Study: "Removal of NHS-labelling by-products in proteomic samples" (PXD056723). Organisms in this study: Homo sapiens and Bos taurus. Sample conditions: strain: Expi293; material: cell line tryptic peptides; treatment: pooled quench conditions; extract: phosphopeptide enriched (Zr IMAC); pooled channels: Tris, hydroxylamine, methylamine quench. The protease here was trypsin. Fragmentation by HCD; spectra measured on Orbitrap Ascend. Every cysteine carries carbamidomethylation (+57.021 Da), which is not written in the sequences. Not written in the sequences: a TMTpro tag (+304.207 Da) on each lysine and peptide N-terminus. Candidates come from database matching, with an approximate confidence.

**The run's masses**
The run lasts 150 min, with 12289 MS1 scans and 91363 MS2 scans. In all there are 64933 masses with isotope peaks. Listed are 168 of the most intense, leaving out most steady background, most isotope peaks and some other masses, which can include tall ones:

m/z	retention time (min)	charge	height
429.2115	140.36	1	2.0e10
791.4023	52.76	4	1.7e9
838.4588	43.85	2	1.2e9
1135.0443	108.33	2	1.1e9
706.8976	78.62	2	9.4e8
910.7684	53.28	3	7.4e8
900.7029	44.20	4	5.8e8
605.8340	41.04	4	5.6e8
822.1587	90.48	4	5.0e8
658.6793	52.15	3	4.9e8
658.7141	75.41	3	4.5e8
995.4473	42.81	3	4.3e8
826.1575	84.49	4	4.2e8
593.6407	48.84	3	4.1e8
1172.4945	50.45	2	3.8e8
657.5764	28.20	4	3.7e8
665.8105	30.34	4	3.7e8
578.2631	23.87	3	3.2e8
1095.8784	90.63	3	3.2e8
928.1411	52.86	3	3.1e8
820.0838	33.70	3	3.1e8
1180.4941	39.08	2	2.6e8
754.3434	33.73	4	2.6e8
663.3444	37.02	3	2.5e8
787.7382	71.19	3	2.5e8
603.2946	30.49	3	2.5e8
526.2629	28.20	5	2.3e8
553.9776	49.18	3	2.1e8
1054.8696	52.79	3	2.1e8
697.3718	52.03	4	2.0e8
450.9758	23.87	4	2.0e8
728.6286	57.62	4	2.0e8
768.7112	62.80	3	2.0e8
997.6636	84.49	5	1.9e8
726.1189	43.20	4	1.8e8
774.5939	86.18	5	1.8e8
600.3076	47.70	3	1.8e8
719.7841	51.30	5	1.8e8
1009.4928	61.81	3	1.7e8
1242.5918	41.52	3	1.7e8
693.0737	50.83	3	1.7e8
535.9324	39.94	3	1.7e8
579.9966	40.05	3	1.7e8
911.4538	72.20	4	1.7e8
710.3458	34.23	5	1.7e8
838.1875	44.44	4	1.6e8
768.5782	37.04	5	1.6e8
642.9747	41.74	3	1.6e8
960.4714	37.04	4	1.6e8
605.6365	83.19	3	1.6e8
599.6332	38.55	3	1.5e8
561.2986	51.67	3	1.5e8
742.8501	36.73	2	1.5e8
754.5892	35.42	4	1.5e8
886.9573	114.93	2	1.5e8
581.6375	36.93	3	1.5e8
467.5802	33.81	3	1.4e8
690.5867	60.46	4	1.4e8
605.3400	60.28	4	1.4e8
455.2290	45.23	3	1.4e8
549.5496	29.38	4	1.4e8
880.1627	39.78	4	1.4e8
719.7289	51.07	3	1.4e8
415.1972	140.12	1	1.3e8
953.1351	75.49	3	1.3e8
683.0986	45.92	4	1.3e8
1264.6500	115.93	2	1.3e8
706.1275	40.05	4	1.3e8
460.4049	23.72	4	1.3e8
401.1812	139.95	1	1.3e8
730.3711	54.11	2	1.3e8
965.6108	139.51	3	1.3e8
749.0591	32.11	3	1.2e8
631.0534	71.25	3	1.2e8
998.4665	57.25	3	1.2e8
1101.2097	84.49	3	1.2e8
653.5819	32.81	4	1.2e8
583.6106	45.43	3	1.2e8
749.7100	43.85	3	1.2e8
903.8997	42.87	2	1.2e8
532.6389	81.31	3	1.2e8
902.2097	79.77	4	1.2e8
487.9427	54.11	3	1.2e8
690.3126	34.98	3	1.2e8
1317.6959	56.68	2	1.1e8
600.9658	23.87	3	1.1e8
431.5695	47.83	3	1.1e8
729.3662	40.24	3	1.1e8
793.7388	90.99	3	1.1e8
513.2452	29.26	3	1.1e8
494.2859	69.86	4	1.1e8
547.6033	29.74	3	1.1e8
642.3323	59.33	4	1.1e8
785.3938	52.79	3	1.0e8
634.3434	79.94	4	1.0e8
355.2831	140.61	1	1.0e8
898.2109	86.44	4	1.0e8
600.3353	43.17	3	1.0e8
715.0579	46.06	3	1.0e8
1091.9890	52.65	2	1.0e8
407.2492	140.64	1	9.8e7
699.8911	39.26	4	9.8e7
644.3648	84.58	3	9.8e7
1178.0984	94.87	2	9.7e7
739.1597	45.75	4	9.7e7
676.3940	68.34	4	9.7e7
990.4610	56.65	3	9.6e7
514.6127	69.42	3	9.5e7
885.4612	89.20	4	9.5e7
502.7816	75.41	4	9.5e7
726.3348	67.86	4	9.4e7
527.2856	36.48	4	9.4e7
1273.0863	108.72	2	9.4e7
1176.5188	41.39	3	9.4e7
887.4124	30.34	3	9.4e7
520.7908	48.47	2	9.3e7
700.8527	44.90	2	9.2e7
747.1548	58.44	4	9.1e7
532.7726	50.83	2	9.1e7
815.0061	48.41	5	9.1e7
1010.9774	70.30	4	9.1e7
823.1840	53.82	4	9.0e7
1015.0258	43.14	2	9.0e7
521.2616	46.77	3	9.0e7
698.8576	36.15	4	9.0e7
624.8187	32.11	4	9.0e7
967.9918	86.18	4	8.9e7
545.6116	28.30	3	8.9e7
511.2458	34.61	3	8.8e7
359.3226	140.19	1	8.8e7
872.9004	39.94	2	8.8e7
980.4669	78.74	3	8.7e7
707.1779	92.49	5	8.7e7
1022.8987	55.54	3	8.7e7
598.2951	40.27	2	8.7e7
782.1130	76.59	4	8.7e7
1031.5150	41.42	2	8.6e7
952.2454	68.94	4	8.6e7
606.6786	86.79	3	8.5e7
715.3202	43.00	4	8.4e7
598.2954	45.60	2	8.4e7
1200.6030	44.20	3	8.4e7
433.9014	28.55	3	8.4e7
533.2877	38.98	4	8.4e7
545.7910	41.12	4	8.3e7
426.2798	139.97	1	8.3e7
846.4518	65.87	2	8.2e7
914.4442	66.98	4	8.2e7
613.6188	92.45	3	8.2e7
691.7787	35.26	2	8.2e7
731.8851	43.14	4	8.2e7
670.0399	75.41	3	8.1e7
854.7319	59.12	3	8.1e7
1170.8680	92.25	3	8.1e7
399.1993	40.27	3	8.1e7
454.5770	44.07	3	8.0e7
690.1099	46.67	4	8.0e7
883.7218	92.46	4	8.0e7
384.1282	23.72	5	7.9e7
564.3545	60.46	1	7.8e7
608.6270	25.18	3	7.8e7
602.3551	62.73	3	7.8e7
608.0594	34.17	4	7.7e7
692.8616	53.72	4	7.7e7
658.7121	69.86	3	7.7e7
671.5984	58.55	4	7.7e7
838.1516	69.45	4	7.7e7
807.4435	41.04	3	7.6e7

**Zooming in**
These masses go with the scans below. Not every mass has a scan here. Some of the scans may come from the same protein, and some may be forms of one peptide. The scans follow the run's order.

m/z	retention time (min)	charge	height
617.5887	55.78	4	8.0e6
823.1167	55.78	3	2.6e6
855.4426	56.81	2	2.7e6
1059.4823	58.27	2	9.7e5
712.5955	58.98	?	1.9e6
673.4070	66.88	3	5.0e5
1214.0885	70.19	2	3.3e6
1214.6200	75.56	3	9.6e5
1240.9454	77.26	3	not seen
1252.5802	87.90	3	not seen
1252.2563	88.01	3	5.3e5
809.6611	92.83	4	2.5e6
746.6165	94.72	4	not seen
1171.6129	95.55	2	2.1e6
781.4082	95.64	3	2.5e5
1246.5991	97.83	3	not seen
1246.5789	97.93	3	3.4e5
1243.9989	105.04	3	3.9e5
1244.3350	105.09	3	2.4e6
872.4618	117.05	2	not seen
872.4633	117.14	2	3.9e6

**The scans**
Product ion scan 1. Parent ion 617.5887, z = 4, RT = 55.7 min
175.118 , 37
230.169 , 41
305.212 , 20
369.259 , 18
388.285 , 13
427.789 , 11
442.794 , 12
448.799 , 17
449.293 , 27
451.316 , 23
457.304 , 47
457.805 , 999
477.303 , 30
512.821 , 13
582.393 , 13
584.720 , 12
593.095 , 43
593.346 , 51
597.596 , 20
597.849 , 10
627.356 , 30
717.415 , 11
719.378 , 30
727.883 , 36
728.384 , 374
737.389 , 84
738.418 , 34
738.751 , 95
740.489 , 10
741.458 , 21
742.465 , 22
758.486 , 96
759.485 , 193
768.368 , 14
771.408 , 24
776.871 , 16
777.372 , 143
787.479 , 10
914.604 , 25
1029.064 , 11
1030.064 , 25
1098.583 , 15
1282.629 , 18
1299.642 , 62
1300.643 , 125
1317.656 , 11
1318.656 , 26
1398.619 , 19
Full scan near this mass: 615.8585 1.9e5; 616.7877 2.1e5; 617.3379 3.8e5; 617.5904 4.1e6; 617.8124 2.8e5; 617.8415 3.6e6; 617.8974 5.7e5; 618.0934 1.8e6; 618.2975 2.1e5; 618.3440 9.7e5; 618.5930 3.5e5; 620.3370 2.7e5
Fragment assignments: 175.118 = y1 +R, 914.604 = y5, 457.805 = y5(2+), 369.259 = b1(2+) +K, 442.794 = b2(2+) +F, 777.372 = b9(2+), 449.293 = y5-NH3(2+), 477.303 = b3-H3PO4(2+), 512.821 = b4-H3PO4(2+), 627.356 = b7-H3PO4(2+), 728.384 = b9-H3PO4(2+), 768.368 = b9-H2O(2+), 593.095 = precursor-H3PO4(4+), 740.489 = internal PPLK, 305.212 = intact tag, 593.346 = precursor-H3PO4(4+)+i
Candidate: KFS[Phospho]AGGDSDPPLKR (prob. 99%)

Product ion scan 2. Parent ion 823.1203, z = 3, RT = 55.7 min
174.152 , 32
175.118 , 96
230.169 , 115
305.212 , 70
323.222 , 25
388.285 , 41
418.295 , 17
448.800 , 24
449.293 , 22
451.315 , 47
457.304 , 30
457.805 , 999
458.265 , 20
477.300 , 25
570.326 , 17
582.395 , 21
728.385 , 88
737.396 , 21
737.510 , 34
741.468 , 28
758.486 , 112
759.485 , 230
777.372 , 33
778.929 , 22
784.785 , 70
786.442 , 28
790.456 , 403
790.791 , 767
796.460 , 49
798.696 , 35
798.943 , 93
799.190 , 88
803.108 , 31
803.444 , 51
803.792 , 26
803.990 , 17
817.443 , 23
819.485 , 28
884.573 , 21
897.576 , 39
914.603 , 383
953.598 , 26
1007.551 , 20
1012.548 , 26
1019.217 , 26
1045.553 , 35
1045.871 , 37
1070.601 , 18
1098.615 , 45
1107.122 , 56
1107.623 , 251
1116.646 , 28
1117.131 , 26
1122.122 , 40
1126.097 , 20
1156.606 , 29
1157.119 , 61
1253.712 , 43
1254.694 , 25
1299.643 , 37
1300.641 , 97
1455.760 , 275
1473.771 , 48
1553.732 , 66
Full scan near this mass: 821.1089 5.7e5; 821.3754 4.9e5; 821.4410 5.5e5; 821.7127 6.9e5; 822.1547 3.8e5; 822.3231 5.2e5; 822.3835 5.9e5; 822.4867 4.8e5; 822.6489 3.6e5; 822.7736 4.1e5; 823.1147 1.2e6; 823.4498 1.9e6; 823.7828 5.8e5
Same neutral mass as scan 1, at another charge and at about the same time. Shared peaks include scan 1's b9(2+), y1, y5 and y5(2+).
Fragment assignments: 175.118 = y1 +R, 914.603 = y5, 457.805 = y5(2+), 737.510 = b1 +K, 884.573 = b2 +F, 1553.732 = b9, 777.372 = b9(2+), 897.576 = y5-NH3, 449.293 = y5-NH3(2+), 953.598 = b3-H3PO4, 477.300 = b3-H3PO4(2+), 1253.712 = b7-H3PO4, 1455.760 = b9-H3PO4, 728.385 = b9-H3PO4(2+), 790.456 = precursor-H3PO4(3+), 817.443 = precursor-NH3(3+), 305.212 = intact tag, 790.791 = precursor-H3PO4(3+)+i
Candidate: KFS[Phospho]AGGDSDPPLKR (prob. 90%)

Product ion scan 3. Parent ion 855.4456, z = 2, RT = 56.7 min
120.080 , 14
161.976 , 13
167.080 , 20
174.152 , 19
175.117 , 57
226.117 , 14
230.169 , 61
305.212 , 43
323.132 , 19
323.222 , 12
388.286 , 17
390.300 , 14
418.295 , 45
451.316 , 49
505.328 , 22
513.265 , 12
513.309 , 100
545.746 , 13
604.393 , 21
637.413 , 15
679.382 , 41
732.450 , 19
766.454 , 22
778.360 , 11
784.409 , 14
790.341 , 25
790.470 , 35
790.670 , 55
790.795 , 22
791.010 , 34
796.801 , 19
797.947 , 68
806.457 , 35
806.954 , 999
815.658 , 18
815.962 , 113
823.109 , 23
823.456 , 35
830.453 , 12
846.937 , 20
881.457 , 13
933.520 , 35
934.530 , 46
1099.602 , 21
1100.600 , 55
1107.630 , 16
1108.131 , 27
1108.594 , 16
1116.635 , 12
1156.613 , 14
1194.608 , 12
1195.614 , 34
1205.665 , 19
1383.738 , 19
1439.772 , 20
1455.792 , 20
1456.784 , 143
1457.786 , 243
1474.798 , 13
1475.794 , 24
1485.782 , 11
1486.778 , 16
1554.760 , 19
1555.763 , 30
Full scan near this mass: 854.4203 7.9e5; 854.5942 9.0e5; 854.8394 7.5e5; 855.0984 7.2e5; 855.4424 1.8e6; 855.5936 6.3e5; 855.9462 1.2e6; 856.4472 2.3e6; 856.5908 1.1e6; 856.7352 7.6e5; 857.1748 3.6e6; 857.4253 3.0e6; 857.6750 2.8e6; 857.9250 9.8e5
Fragment assignments: 175.117 = y1 +R, 513.309 = y4 +PQL, 418.295 = b1 +L, 505.328 = b2 +S, 604.393 = b3 +V, 732.450 = b4 +Q, 933.520 = b6 +SN, 679.382 = y6-H3PO4, 1194.608 = y11-H3PO4, 1099.602 = b8-H3PO4, 390.300 = a1, 806.457 = precursor-H3PO4(2+), 305.212 = intact tag
Candidate: LSVQSNPS[Phospho]PQLR (prob. 90%)

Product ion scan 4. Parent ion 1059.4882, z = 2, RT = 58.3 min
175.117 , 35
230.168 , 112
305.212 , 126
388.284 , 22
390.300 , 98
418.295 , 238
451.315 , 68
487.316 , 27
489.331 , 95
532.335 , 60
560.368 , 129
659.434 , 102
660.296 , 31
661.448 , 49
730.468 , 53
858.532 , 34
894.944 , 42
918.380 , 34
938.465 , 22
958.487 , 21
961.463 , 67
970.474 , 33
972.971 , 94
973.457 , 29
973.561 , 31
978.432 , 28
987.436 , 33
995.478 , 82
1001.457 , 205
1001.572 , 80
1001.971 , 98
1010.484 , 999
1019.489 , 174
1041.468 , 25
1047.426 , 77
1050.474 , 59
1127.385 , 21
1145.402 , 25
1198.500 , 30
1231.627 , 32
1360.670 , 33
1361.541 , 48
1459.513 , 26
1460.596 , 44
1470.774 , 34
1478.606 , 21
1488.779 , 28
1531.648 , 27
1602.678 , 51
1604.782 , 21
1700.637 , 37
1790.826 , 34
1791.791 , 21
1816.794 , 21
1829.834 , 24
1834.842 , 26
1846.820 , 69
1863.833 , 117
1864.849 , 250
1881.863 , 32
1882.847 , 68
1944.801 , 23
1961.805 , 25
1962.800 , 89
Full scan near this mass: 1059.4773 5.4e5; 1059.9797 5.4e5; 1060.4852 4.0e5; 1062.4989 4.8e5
Fragment assignments: 1145.402 = y10, 1459.513 = y13 +AQD, 1700.637 = y16 +AAV, 418.295 = b1 +L, 489.331 = b2 +A, 560.368 = b3 +A, 659.434 = b4 +V, 730.468 = b5 +A, 858.532 = b6 +Q, 973.561 = b7 +D, 1231.627 = b9 +EE, 1360.670 = b10 +E, 894.944 = b14(2+), 938.465 = b15(2+) +S, 660.296 = y7-H3PO4, 918.380 = y9-H3PO4, 1047.426 = y10-H3PO4, 1127.385 = y10-H2O, 1361.541 = y13-H3PO4, 1460.596 = y14-H3PO4, 1531.648 = y15-H3PO4, 1602.678 = y16-H3PO4, 972.971 = b16-H3PO4(2+), 390.300 = a1, 1010.484 = precursor-H3PO4(2+), 1050.474 = precursor-H2O(2+), 305.212 = intact tag
Candidate: LAAVAQDEEENASRSS[Phospho]G (prob. 65%); else LAAVAQDEEENASRS[Phospho]SG (prob. 25%); else LAAVAQDEEENAS[Phospho]RSSG (prob. 5%)
Too few site-determining ions to place the modification firmly.

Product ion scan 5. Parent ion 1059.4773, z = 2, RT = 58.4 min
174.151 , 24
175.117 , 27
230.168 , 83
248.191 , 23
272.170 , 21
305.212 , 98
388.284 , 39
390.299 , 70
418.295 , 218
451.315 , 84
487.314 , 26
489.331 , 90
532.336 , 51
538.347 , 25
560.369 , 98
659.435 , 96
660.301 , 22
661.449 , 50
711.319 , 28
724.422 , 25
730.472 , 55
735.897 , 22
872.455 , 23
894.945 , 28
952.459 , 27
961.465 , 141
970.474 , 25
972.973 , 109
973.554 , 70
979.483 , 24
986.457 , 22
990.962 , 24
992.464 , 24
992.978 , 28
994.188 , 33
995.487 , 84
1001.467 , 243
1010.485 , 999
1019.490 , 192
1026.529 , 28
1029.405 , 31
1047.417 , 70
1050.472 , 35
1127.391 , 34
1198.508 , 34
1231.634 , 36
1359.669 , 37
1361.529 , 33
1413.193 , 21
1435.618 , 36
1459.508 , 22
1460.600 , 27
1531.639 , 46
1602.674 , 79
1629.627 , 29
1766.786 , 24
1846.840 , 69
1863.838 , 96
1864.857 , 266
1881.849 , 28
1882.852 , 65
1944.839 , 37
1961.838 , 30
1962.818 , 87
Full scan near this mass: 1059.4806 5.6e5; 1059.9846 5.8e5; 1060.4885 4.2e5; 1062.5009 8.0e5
Fragment assignments: 1459.508 = y13, 1629.627 = y15 +AV, 418.295 = b1 +L, 489.331 = b2 +A, 560.369 = b3 +A, 659.435 = b4 +V, 730.472 = b5 +A, 973.554 = b7 +QD, 1231.634 = b9 +EE, 894.945 = b14(2+), 660.301 = y7-H3PO4, 1047.417 = y10-H3PO4, 1127.391 = y10-H2O, 1460.600 = y14-H3PO4, 1531.639 = y15-H3PO4, 1602.674 = y16-H3PO4, 972.973 = b16-H3PO4(2+), 390.299 = a1, 1010.485 = precursor-H3PO4(2+), 1050.472 = precursor-H2O(2+), 305.212 = intact tag
Candidate: LAAVAQDEEENASRS[Phospho]SG (prob. 50%); else LAAVAQDEEENASRSS[Phospho]G (prob. 35%); else LAAVAQDEEENAS[Phospho]RSSG (prob. 10%)
Too few site-determining ions to place the modification firmly.

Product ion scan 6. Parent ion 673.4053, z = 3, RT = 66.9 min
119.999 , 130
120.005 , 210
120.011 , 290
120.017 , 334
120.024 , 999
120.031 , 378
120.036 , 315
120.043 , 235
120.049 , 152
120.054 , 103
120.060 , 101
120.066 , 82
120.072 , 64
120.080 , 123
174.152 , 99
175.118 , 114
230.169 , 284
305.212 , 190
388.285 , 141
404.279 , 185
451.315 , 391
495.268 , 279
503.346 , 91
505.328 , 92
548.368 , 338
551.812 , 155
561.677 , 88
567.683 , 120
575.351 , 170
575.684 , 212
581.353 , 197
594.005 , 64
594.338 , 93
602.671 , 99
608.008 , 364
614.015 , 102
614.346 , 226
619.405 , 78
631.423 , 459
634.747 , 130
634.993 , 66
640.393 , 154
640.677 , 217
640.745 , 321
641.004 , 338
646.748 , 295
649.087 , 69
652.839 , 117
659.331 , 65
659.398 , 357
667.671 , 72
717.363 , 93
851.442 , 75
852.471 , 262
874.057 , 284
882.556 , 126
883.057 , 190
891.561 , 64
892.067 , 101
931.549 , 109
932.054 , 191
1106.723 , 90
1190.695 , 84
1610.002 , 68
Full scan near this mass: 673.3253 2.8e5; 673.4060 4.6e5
Fragment assignments: 451.315 = y1 +K, 548.368 = y2 +P, 619.405 = y3 +A, 631.423 = y6(2+) +PKL, 404.279 = b1 +V, 503.346 = b2 +V, 659.398 = b4-H3PO4, 640.745 = precursor-H3PO4(3+), 305.212 = intact tag
Candidate: VVSS[Phospho]PKLAPK (prob. 90%); else VVS[Phospho]SPKLAPK (prob. 10%)
Too few site-determining ions to place the modification firmly.

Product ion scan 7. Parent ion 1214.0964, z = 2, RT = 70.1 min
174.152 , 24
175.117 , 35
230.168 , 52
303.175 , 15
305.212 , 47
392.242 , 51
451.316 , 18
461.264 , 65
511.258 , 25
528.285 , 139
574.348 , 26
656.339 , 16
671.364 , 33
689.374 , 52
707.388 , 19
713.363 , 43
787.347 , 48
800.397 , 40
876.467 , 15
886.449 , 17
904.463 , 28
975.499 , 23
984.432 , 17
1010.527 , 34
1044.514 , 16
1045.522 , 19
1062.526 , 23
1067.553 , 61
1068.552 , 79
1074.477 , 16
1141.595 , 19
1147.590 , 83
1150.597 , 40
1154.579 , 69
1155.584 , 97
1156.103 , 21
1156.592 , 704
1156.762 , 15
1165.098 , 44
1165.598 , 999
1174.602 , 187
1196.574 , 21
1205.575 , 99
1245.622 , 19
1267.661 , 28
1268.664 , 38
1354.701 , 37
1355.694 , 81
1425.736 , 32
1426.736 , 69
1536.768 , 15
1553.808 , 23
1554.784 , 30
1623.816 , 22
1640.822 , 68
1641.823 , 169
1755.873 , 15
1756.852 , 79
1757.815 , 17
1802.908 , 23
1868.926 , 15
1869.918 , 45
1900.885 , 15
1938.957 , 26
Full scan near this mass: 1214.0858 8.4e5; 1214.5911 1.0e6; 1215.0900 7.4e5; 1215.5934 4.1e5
Fragment assignments: 175.117 = y1 +R, 303.175 = y3 +GA, 528.285 = y6 +PGA, 656.339 = y8 +GA, 713.363 = y9 +G, 800.397 = y10 +S, 1010.527 = y12 +PL, 1067.553 = y13 +G, 1154.579 = y14 +S, 1267.661 = y15 +L, 1354.701 = y16 +S, 1425.736 = y17 +A, 1553.808 = y18 +Q, 1640.822 = y19 +S, 1755.873 = y20 +D, 1868.926 = y21 +I, 392.242 = b1 +S, 787.347 = b4 +S[Phospho]ID, 511.258 = y6-NH3, 1536.768 = y18-NH3, 1623.816 = y19-NH3, 461.264 = b2-H3PO4, 574.348 = b3-H3PO4, 689.374 = b4-H3PO4, 904.463 = b6-H3PO4, 984.432 = b6-H2O, 975.499 = b7-H3PO4, 1062.526 = b8-H3PO4, 1165.098 = precursor-H3PO4(2+), 1205.575 = precursor-NH3(2+), 305.212 = intact tag, 1068.552 = y13+i, 1155.584 = y14+i, 1268.664 = y15+i
Candidate: SS[Phospho]IDSQASLSGPLSGGAPGAGAR (prob. 95%)

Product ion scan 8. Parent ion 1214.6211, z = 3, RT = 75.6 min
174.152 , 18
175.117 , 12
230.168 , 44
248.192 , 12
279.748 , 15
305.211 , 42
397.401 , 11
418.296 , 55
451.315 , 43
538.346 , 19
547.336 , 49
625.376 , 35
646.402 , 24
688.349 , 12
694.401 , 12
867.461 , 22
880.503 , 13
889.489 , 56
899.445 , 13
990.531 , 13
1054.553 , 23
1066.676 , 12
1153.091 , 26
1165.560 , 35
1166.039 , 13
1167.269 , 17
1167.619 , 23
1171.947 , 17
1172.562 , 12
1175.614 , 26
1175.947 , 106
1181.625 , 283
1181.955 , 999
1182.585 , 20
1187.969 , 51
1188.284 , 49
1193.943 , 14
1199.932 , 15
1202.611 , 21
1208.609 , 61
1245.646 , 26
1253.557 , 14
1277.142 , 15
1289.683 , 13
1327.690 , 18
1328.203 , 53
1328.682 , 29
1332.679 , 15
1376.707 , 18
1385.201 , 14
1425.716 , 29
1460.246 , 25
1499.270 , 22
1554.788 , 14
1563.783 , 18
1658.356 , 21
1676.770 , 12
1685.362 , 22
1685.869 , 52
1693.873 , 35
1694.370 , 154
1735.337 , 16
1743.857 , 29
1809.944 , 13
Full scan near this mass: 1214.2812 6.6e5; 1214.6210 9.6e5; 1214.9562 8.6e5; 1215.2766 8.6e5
Fragment assignments: 451.315 = y1 +K, 538.346 = y2 +S, 625.376 = y3 +S, 418.296 = b1 +I, 547.336 = b2 +E, 646.402 = b3 +V, 889.489 = b5 +QD, 990.531 = b6 +T, 867.461 = b14(2+), 1153.091 = b20(2+), 694.401 = y4-H3PO4, 880.503 = y6-H3PO4, 1054.553 = y8-H3PO4, 1809.944 = y16-H3PO4, 1327.690 = y25-H3PO4(2+), 1385.201 = y26-H3PO4(2+), 1181.625 = precursor-H3PO4(3+), 1208.609 = precursor-NH3(3+), 305.211 = intact tag, 1181.955 = precursor-H3PO4(3+)+i, 1328.203 = y25-H3PO4(2+)+i
Candidate: IEVQDTSGGTTALRPSASTQALSSSVS[Phospho]SSK via the M+1 peak (prob. 45%); else IEVQDTSGGTTALRPSASTQALSSS[Phospho]VSSSK via the M+1 peak (prob. 25%); else IEVQDTSGGTTALRPSASTQALSS[Phospho]SVSSSK via the M+1 peak (prob. 10%); else IEVQDTSGGTTALRPSASTQALS[Phospho]SSVSSSK via the M+1 peak (prob. 5%)
Too few site-determining ions to place the modification firmly.

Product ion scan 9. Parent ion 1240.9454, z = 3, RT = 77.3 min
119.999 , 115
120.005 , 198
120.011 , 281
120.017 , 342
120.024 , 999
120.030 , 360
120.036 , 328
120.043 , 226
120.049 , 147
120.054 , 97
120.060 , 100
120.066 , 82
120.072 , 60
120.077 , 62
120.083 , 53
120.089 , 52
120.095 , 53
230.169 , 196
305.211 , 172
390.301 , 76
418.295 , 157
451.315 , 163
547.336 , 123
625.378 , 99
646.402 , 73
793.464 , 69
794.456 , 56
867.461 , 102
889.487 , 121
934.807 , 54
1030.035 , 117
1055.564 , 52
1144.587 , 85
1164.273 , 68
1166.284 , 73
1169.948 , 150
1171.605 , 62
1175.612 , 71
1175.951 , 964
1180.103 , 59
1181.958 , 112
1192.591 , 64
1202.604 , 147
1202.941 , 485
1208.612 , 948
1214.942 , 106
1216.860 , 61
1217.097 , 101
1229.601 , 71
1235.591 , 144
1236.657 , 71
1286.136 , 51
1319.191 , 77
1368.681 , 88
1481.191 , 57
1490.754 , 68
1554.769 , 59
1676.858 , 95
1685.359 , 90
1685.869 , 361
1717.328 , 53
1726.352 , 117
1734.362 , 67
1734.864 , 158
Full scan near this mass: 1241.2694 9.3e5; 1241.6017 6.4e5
Fragment assignments: 451.315 = y1 +K, 625.378 = y3 +SS, 418.295 = b1 +I, 547.336 = b2 +E, 646.402 = b3 +V, 889.487 = b5 +QD, 867.461 = b14(2+), 793.464 = y5-H3PO4, 1180.103 = b21-NH3(2+), 390.301 = a1, 305.211 = intact tag
Candidate: IEVQDTSGGTTALRPSASTQALS[Phospho]SSVS[Phospho]SSK (prob. 20%); else IEVQDTSGGTTALRPSASTQALSSS[Phospho]VS[Phospho]SSK (prob. 20%); else IEVQDTSGGTTALRPSASTQALSS[Phospho]SVS[Phospho]SSK (prob. 15%)
Too few site-determining ions to place the modification firmly.

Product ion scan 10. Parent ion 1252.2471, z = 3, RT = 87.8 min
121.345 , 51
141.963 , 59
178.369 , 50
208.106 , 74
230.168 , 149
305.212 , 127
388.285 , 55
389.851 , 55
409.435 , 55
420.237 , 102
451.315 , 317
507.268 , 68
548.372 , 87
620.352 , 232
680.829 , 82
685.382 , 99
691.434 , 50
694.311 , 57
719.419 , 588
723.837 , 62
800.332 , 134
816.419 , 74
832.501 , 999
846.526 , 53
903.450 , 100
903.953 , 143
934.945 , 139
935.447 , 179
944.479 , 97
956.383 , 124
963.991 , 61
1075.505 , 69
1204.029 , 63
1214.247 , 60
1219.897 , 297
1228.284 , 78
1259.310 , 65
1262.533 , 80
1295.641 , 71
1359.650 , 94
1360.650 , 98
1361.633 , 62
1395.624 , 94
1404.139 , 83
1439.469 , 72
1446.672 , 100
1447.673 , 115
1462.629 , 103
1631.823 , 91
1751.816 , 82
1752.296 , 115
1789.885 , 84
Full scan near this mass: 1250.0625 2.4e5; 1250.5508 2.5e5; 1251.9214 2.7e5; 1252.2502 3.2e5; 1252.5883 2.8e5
Fragment assignments: 451.315 = y1 +K, 685.382 = y3 +SM[Oxidation], 816.419 = y4 +M, 944.479 = y5 +Q, 1359.650 = y10, 1446.672 = y11 +S, 723.837 = y11(2+), 934.945 = y15(2+), 420.237 = b1 +D, 507.268 = b2 +S, 620.352 = b3 +L, 719.419 = b4 +V, 832.501 = b5 +L, 1631.823 = b13, 1295.641 = y10-CH4SO, 305.212 = intact tag, 935.447 = y15(2+)+i, 1360.650 = y10+i, 1447.673 = y11+i
Candidate: DSLVLPPTQSSSDSS[Phospho]PPEVSGPSSSQMSM[Oxidation]K via the M+1 peak (prob. 65%); else DSLVLPPTQSSSDS[Phospho]SPPEVSGPSSSQMSM[Oxidation]K via the M+1 peak (prob. 10%)
Too few site-determining ions to place the modification firmly.

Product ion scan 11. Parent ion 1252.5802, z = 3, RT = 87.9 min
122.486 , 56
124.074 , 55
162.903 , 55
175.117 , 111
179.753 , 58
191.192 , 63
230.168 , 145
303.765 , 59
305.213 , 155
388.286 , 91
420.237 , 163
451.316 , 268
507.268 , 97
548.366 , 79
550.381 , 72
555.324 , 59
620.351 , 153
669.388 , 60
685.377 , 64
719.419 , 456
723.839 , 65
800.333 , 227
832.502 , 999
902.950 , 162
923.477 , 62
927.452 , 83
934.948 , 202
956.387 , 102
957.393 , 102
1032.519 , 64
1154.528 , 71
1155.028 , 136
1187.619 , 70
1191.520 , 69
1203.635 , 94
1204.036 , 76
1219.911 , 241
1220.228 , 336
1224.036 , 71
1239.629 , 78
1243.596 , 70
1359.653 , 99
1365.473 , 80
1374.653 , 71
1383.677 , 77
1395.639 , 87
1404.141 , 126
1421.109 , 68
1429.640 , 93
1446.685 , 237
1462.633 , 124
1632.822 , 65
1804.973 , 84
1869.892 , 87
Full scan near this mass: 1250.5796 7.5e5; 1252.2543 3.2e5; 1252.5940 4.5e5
Fragment assignments: 451.316 = y1 +K, 685.377 = y3 +SM[Oxidation], 1359.653 = y10, 1446.685 = y11 +S, 723.839 = y11(2+), 934.948 = y15(2+), 420.237 = b1 +D, 507.268 = b2 +S, 620.351 = b3 +L, 719.419 = b4 +V, 832.502 = b5 +L, 927.452 = y5-NH3, 1429.640 = y11-NH3, 902.950 = y15-CH4SO(2+), 305.213 = intact tag
Candidate: DSLVLPPTQSSSDSS[Phospho]PPEVSGPSSSQMSM[Oxidation]K via the M+2 peak (prob. 20%); else DSLVLPPT[Phospho]QSSSDSSPPEVSGPSSSQM[Oxidation]SMK via the M+2 peak (prob. 20%); else DSLVLPPT[Phospho]QSSSDSSPPEVSGPSSSQMSM[Oxidation]K via the M+2 peak (prob. 20%); else DSLVLPPTQSS[Phospho]SDSSPPEVSGPSSSQMSM[Oxidation]K via the M+2 peak (prob. 5%)
Too few site-determining ions to place the modification firmly.

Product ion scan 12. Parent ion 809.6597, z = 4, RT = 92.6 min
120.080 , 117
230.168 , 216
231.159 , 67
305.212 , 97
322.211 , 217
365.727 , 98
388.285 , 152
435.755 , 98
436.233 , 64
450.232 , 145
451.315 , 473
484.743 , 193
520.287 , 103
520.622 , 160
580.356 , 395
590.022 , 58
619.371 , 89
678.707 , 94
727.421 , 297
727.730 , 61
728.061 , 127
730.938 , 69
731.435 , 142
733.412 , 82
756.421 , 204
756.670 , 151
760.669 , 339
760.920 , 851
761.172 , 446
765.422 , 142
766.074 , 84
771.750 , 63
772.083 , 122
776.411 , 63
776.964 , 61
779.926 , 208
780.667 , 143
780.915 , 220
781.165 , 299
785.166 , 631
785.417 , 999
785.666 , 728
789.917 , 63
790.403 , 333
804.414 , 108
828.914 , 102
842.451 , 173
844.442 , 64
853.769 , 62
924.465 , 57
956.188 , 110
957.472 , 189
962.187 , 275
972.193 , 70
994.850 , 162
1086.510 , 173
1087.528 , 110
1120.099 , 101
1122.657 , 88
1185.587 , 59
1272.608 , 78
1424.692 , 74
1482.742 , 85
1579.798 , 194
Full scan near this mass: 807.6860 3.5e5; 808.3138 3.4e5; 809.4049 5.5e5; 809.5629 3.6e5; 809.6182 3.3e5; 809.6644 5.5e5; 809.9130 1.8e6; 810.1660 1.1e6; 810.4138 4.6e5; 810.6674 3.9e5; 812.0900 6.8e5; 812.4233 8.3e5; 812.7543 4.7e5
Fragment assignments: 451.315 = y1 +K, 580.356 = y2 +E, 727.421 = y3 +F, 842.451 = y4 +D, 957.472 = y5 +D, 1086.510 = y6 +E, 1185.587 = y7 +V, 1272.608 = y8 +S, 1482.742 = y10 +PL, 1579.798 = y11 +P, 790.403 = y11(2+), 231.159 = b1(2+) +R, 450.232 = b5(2+), 828.914 = b9(2+), 1120.099 = y15-H3PO4(2+), 322.211 = b3-H3PO4(2+), 365.727 = b4-H3PO4(2+), 484.743 = b6-H3PO4(2+), 779.926 = b9-H3PO4(2+), 785.166 = precursor-H3PO4(4+), 120.080 = immonium F, 305.212 = intact tag, 785.417 = precursor-H3PO4(4+)+i, 785.666 = precursor-H3PO4(4+)+2i
Candidate: RLS[Phospho]SAS[Phospho]TGKPPLSVEDDFEK (prob. 90%); else RLSS[Phospho]AS[Phospho]TGKPPLSVEDDFEK (prob. 5%)
Too few site-determining ions to place the modification firmly.

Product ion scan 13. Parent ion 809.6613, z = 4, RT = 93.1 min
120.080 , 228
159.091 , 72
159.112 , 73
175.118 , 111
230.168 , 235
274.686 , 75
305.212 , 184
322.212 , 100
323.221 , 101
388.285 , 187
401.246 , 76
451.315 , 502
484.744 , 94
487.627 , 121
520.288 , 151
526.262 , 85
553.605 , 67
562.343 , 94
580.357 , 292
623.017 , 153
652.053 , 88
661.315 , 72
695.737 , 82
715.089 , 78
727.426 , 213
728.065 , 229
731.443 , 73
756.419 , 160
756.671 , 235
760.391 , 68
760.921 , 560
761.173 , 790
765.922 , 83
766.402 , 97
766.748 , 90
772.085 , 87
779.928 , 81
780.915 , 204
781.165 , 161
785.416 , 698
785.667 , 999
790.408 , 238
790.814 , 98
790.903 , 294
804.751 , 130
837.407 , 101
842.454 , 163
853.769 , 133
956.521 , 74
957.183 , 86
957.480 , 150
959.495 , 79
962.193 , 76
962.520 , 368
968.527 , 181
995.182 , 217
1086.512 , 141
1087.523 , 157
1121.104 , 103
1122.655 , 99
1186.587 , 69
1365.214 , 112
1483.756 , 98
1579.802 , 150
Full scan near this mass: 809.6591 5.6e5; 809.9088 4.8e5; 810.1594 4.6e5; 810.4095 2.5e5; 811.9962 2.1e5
The same precursor as scan 12. Recurring here: that scan's y1, y2, y3, y4, y5, y6, y11 and y11(2+).
Fragment assignments: 451.315 = y1 +K, 580.357 = y2 +E, 727.426 = y3 +F, 842.454 = y4 +D, 957.480 = y5 +D, 1086.512 = y6 +E, 1579.802 = y11, 790.408 = y11(2+), 760.391 = b15(3+), 562.343 = y2-H2O, 322.212 = b3-H3PO4(2+), 401.246 = b5-H3PO4(2+), 484.744 = b6-H3PO4(2+), 779.928 = b9-H3PO4(2+), 120.080 = immonium F, 305.212 = intact tag, 1087.523 = y6+i
Candidate: RLS[Phospho]SAS[Phospho]TGKPPLSVEDDFEK (prob. 85%); else RLSS[Phospho]AS[Phospho]TGKPPLSVEDDFEK (prob. 5%); else RLS[Phospho]S[Phospho]ASTGKPPLSVEDDFEK (prob. 5%)
Too few site-determining ions to place the modification firmly.

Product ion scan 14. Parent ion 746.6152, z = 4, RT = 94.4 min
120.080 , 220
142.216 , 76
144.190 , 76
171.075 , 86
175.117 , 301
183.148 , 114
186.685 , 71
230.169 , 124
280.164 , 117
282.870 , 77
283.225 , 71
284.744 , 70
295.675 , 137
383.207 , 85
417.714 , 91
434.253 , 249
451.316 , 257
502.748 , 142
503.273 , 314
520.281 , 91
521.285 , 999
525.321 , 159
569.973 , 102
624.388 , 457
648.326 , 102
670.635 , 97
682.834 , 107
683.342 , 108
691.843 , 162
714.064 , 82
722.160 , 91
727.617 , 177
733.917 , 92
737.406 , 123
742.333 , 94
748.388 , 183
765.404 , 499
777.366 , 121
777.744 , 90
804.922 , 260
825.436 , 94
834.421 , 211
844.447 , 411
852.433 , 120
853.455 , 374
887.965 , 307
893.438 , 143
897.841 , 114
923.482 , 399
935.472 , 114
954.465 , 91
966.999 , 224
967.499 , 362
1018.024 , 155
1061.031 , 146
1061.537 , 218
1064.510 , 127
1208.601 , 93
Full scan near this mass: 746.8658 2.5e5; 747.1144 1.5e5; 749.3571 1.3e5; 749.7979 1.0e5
Fragment assignments: 175.117 = y1 +R, 525.321 = y4 +PPR, 624.388 = y5 +V, 648.326 = y11(2+), 691.843 = y12(2+) +S, 748.388 = y13(2+) +L, 804.922 = y14(2+) +L, 853.455 = y15(2+) +P, 434.253 = b1 +E, 521.285 = b2 +S, 765.404 = b4 +PF, 852.433 = b5 +S, 682.834 = y12-H2O(2+), 844.447 = y15-H2O(2+), 887.965 = y16-H3PO4(2+), 923.482 = y17-H3PO4(2+), 966.999 = y18-H3PO4(2+), 1061.031 = y20-H3PO4(2+), 503.273 = b2-H2O, 834.421 = b5-H2O, 935.472 = b6-H2O, 737.406 = a4, 120.080 = immonium F, 683.342 = y12-H2O(2+)+i, 967.499 = y18-H3PO4(2+)+i, 1061.537 = y20-H3PO4(2+)+i
Candidate: ESPFSTSAS[Phospho]PLLSGSQHFDVPPRR (prob. 98%)

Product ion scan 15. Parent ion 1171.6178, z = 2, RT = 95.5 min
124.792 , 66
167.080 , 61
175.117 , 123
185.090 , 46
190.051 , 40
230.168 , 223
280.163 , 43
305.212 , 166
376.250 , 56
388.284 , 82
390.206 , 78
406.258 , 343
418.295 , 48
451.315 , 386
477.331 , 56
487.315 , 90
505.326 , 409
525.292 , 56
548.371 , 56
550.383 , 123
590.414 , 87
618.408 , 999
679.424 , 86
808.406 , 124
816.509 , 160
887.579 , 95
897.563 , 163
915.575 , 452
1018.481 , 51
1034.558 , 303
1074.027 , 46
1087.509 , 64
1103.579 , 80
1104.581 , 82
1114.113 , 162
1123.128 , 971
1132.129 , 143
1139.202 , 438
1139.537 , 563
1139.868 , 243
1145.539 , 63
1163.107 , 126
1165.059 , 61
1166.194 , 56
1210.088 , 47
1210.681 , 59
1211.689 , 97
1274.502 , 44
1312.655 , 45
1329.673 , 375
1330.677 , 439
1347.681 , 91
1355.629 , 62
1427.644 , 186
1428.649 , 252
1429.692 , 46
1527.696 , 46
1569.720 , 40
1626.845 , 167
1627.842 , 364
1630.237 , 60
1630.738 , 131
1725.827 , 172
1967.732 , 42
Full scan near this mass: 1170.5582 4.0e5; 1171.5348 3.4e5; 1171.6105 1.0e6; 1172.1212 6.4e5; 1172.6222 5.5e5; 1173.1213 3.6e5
Fragment assignments: 451.315 = y1 +K, 550.383 = y2 +V, 679.424 = y3 +E, 1034.558 = y6 +PEE, 1427.644 = y9 +PES[Phospho], 406.258 = b1 +T, 505.326 = b2 +V, 618.408 = b3 +L, 816.509 = b5 +PT, 915.575 = b6 +V, 1103.579 = y7-H3PO4, 1329.673 = y9-H3PO4, 1626.845 = y12-H3PO4, 487.315 = b2-H2O, 897.563 = b6-H2O, 1210.681 = b9-H3PO4, 477.331 = a2, 590.414 = a3, 887.579 = a6, 1163.107 = precursor-NH3(2+), 305.212 = intact tag, 1104.581 = y7-H3PO4+i, 1330.677 = y9-H3PO4+i, 1428.649 = y9+i
Candidate: TVLPTVPES[Phospho]PEEEVK (prob. 99%)

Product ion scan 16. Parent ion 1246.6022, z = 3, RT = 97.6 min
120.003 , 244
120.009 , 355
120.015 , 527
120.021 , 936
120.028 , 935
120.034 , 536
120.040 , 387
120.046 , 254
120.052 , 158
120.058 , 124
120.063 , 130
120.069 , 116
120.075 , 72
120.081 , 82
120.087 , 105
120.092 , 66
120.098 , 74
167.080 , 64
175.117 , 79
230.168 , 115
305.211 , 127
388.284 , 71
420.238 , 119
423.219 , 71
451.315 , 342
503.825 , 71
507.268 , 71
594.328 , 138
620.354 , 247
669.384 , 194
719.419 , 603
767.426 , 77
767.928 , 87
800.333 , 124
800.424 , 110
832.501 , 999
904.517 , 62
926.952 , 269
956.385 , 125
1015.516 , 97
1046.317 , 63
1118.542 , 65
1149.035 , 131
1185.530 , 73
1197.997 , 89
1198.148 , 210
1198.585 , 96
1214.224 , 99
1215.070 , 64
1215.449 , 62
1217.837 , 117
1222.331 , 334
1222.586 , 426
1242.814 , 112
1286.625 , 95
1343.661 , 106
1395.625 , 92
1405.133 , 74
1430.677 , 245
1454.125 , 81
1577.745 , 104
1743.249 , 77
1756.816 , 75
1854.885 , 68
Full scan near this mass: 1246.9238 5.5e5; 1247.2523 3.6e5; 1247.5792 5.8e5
Fragment assignments: 451.315 = y1 +K, 669.384 = y3 +SM, 800.424 = y4 +M, 1015.516 = y6 +SQ, 1286.625 = y9 +PSS, 1343.661 = y10 +G, 1430.677 = y11 +S, 926.952 = y15(2+), 420.238 = b1 +D, 507.268 = b2 +S, 620.354 = b3 +L, 719.419 = b4 +V, 832.501 = b5 +L, 423.219 = internal PPEV, 305.211 = intact tag
Candidate: DSLVLPPTQSSSDSS[Phospho]PPEVSGPSSSQMSMK (prob. 30%); else DSLVLPPTQS[Phospho]SSDSSPPEVSGPSSSQMSMK (prob. 15%); else DSLVLPPT[Phospho]QSSSDSSPPEVSGPSSSQMSMK (prob. 15%); else DSLVLPPTQSS[Phospho]SDSSPPEVSGPSSSQMSMK (prob. 10%)
Too few site-determining ions to place the modification firmly.

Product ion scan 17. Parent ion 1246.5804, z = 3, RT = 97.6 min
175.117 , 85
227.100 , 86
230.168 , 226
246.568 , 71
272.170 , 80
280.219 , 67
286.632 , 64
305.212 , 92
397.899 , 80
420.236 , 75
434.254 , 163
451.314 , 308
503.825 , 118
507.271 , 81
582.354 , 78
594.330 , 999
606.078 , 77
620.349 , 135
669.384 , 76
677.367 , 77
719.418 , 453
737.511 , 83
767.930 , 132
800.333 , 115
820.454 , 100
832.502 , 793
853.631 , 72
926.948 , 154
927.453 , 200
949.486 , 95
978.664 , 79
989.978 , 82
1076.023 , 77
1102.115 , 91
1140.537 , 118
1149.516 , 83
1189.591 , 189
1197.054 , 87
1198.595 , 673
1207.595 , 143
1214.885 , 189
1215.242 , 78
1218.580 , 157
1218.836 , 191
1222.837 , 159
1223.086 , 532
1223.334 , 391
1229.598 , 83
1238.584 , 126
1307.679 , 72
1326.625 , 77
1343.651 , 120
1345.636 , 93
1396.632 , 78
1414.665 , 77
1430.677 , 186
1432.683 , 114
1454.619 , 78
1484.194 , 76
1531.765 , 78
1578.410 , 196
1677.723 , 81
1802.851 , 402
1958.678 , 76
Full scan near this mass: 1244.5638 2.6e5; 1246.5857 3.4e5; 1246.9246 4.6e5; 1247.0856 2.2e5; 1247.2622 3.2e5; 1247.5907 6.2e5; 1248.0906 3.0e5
Fragment assignments: 451.314 = y1 +K, 582.354 = y2 +M, 669.384 = y3 +S, 1343.651 = y10, 1430.677 = y11 +S, 926.948 = y15(2+), 420.236 = b1 +D, 507.271 = b2 +S, 620.349 = b3 +L, 719.418 = b4 +V, 832.502 = b5 +L, 1326.625 = y10-NH3, 1149.516 = y20-H3PO4(2+), 305.212 = intact tag, 927.453 = y15(2+)+i
Candidate: DSLVLPPTQSSSDSS[Phospho]PPEVSGPSSSQMSMK (prob. 35%); else DSLVLPPTQSSS[Phospho]DSSPPEVSGPSSSQMSMK (prob. 15%); else DSLVLPPT[Phospho]QSSSDSSPPEVSGPSSSQMSMK (prob. 10%); else DSLVLPPTQSS[Phospho]SDSSPPEVSGPSSSQMSMK (prob. 10%)
Too few site-determining ions to place the modification firmly.

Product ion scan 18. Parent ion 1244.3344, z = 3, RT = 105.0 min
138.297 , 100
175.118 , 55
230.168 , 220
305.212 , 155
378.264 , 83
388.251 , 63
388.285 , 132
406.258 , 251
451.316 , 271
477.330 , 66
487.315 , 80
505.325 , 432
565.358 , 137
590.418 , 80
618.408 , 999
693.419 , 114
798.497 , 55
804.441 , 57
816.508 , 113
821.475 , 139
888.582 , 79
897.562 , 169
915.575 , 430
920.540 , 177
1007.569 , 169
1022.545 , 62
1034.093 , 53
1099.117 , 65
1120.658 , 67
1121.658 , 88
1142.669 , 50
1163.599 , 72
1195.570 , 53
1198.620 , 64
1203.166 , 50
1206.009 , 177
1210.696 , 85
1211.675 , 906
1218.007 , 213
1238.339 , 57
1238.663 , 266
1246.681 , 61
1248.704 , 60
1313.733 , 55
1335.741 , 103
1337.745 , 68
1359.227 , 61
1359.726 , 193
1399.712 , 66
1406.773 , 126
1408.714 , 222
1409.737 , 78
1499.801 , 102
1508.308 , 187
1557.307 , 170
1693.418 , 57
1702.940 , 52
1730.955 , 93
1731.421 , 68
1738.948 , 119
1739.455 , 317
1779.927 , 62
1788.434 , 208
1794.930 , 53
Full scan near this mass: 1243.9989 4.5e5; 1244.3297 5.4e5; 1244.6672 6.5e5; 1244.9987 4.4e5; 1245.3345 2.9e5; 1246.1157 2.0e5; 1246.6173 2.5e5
Fragment assignments: 451.316 = y1 +K, 565.358 = y2 +N, 693.419 = y3 +Q, 821.475 = y4 +Q, 920.540 = y5 +V, 1007.569 = y6 +S, 1120.658 = y7 +L, 1248.704 = y8 +Q, 1335.741 = y9 +S, 1406.773 = y10 +A, 1034.093 = y13(2+) +EVK, 1211.675 = y16(2+) +PEE, 406.258 = b1 +T, 505.325 = b2 +V, 618.408 = b3 +L, 816.508 = b5 +PT, 915.575 = b6 +V, 804.441 = y4-NH3, 1203.166 = y16-NH3(2+), 1359.227 = y19-H3PO4(2+), 1399.712 = y19-NH3(2+), 487.315 = b2-H2O, 798.497 = b5-H2O, 897.562 = b6-H2O, 1210.696 = b9-H3PO4, 378.264 = a1, 477.330 = a2, 590.418 = a3, 1238.339 = precursor-NH3(3+), 305.212 = intact tag, 1121.658 = y7+i, 1359.726 = y19-H3PO4(2+)+i
Candidate: TVLPTVPES[Phospho]PEEEVKASQLSVQQNK via the M+1 peak (prob. 99%)

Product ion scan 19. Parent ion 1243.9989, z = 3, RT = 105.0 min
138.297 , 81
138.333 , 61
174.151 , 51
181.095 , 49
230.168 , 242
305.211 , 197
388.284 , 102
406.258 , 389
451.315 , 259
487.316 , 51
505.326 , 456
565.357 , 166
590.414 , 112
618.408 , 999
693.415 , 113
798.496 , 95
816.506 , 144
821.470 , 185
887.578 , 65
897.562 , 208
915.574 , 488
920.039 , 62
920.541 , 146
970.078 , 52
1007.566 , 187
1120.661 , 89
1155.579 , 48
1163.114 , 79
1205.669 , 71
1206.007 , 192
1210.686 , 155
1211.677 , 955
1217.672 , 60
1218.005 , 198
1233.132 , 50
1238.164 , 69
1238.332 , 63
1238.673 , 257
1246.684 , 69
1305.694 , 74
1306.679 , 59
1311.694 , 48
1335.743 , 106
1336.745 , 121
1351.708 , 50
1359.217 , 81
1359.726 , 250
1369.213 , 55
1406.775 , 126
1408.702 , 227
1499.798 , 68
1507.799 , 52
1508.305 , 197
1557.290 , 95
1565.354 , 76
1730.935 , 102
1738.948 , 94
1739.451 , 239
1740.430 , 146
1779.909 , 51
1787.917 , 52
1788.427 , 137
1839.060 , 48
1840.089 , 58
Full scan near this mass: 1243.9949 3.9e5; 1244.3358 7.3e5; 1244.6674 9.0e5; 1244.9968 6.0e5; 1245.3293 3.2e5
Against scan 15, the neutral mass is about 1387.75 Da heavier. Shared peaks include that scan's b1, b2, b3, b5, b6 and y1.
Fragment assignments: 451.315 = y1 +K, 565.357 = y2 +N, 693.415 = y3 +Q, 821.470 = y4 +Q, 920.541 = y5 +V, 1007.566 = y6 +S, 1120.661 = y7 +L, 1335.743 = y9 +SQ, 1406.775 = y10 +A, 1839.060 = y11 +K, 920.039 = y11(2+), 406.258 = b1 +T, 505.326 = b2 +V, 618.408 = b3 +L, 816.506 = b5 +PT, 915.574 = b6 +V, 1359.217 = y19-H3PO4(2+), 1507.799 = y22-H3PO4(2+), 487.316 = b2-H2O, 798.496 = b5-H2O, 897.562 = b6-H2O, 1210.686 = b9-H3PO4, 1233.132 = b17-NH3(2+), 590.414 = a3, 887.578 = a6, 305.211 = intact tag, 1336.745 = y9+i, 1359.726 = y19-H3PO4(2+)+i
Candidate: TVLPTVPES[Phospho]PEEEVKASQLSVQQNK (prob. 99%)

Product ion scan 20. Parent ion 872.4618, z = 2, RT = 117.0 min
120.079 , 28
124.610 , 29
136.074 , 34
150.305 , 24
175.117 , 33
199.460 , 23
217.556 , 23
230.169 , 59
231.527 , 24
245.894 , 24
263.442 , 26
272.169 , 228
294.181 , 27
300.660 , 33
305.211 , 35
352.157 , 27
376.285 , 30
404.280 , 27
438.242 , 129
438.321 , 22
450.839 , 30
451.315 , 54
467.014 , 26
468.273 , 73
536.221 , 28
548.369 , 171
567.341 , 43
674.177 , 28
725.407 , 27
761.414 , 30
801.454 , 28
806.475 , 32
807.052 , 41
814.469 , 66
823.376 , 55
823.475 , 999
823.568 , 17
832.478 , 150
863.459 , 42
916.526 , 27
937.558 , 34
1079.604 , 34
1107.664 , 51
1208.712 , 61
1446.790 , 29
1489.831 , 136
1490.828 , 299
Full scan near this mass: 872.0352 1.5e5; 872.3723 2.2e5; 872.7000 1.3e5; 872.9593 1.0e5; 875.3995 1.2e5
Fragment assignments: 175.117 = y1 +R, 272.169 = y2 +P, 536.221 = y4 +PS[Phospho], 468.273 = b1 +Y, 567.341 = b2 +V, 725.407 = b4 +AS, 937.558 = b6 +VL, 1107.664 = b8 +GL, 1208.712 = b9 +T, 438.242 = y4-H3PO4, 1079.604 = y11-H3PO4, 823.475 = precursor-H3PO4(2+), 863.459 = precursor-H2O(2+), 136.074 = immonium Y, 305.211 = intact tag
Candidate: YVASVLGLTPS[Phospho]PR (prob. 99%)

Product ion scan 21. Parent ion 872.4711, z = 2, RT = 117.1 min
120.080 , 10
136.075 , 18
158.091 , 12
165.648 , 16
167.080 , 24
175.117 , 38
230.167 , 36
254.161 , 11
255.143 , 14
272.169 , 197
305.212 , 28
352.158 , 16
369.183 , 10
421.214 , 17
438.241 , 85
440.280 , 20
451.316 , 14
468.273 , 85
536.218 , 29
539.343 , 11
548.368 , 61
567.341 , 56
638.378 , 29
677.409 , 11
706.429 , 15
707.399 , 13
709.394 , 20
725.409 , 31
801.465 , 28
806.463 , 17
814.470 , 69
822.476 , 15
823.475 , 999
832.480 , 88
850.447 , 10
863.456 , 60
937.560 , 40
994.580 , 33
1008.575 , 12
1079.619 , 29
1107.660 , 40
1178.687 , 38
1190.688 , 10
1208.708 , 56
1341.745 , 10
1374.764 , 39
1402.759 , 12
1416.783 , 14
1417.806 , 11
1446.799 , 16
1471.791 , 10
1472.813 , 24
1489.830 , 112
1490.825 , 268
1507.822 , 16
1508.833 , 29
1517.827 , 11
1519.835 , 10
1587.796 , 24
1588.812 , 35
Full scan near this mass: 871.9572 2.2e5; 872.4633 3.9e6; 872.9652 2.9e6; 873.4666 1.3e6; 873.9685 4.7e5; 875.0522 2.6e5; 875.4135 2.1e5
Same precursor as scan 20 and at about the same time. Recurring here: scan 20's b2, b4, b6, b8, b9, y1, y2 and y4.
Fragment assignments: 175.117 = y1 +R, 272.169 = y2 +P, 536.218 = y4 +PS[Phospho], 468.273 = b1 +Y, 567.341 = b2 +V, 638.378 = b3 +A, 725.409 = b4 +S, 937.560 = b6 +VL, 994.580 = b7 +G, 1107.660 = b8 +L, 1208.708 = b9 +T, 158.091 = y1-NH3, 254.161 = y2-H2O, 255.143 = y2-NH3, 438.241 = y4-H3PO4, 709.394 = y7-H3PO4, 822.476 = y8-H3PO4, 1008.575 = y10-H3PO4, 1079.619 = y11-H3PO4, 1178.687 = y12-H3PO4, 707.399 = b4-H2O, 806.463 = b5-H2O, 440.280 = a1, 539.343 = a2, 823.475 = precursor-H3PO4(2+), 863.456 = precursor-H2O(2+), 136.075 = immonium Y, 305.212 = intact tag
Candidate: YVASVLGLTPS[Phospho]PR (prob. 99%)

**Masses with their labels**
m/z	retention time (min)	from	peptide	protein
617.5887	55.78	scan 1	KFS[Phospho]AGGDSDPPLKR	ZC3H11A
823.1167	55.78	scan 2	KFS[Phospho]AGGDSDPPLKR	ZC3H11A
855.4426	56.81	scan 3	LSVQSNPS[Phospho]PQLR	ZC3H11A (or a close relative)
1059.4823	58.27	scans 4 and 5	LAAVAQDEEENASRSS[Phospho]G (site uncertain)	RGPD5
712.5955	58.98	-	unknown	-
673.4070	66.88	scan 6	VVSS[Phospho]PKLAPK (site uncertain)	ZC3H11A (or a close relative)
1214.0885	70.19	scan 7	SS[Phospho]IDSQASLSGPLSGGAPGAGAR	CCDC85C
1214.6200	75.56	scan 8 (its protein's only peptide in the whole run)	IEVQDTSGGTTALRPSASTQALSSSVS[Phospho]SSK via the M+1 peak (site uncertain)	DDB1 (rests on one peptide)
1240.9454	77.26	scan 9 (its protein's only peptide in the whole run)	IEVQDTSGGTTALRPSASTQALS[Phospho]SSVS[Phospho]SSK (only a guess)	DDB1, if the peptide is right (rests on one peptide)
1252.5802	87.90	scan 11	DSLVLPPTQSSSDSS[Phospho]PPEVSGPSSSQMSM[Oxidation]K via the M+2 peak (only a guess)	ZC3H11A (or a close relative), if the peptide is right
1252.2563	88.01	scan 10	DSLVLPPTQSSSDSS[Phospho]PPEVSGPSSSQMSM[Oxidation]K via the M+1 peak (uncertain)	ZC3H11A (or a close relative), if the peptide is right
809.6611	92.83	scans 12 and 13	RLS[Phospho]SAS[Phospho]TGKPPLSVEDDFEK (site uncertain)	ZC3H11A (or a close relative)
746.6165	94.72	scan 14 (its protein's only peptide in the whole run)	ESPFSTSAS[Phospho]PLLSGSQHFDVPPRR	XPO1 (rests on one peptide)
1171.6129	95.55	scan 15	TVLPTVPES[Phospho]PEEEVK	ZC3H11A
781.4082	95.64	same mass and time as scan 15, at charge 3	TVLPTVPES[Phospho]PEEEVK	ZC3H11A
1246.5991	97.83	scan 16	DSLVLPPTQSSSDSS[Phospho]PPEVSGPSSSQMSMK (only a guess)	ZC3H11A (or a close relative), if the peptide is right
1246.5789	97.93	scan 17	DSLVLPPTQSSSDSS[Phospho]PPEVSGPSSSQMSMK (only a guess)	ZC3H11A (or a close relative), if the peptide is right
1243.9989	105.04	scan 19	TVLPTVPES[Phospho]PEEEVKASQLSVQQNK	ZC3H11A
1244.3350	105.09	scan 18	TVLPTVPES[Phospho]PEEEVKASQLSVQQNK via the M+1 peak	ZC3H11A
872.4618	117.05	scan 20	YVASVLGLTPS[Phospho]PR	RGPD5 (or a close relative)
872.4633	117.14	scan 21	YVASVLGLTPS[Phospho]PR	RGPD5 (or a close relative)

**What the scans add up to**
- Scans 1, 2, 3, 6, 12, 13, 15, 18 and 19: 6 peptides of Zinc finger CCCH domain-containing protein 11A (ZC3H11A, O75152). These scans cover residues 100-136, 288-301, 660-669 and 756-775 of its 810 residues. 3 of the peptides could also come from a close relative. Scans 10, 11, 16 and 17 may belong here too.
- Scans 4, 5, 20 and 21: 2 peptides of RANBP2-like and GRIP domain-containing protein 5/6 (RGPD5, Q99666). These scans cover residues 11-23 and 1749-1765 of its 1765 residues. 1 of the peptides could also come from a close relative.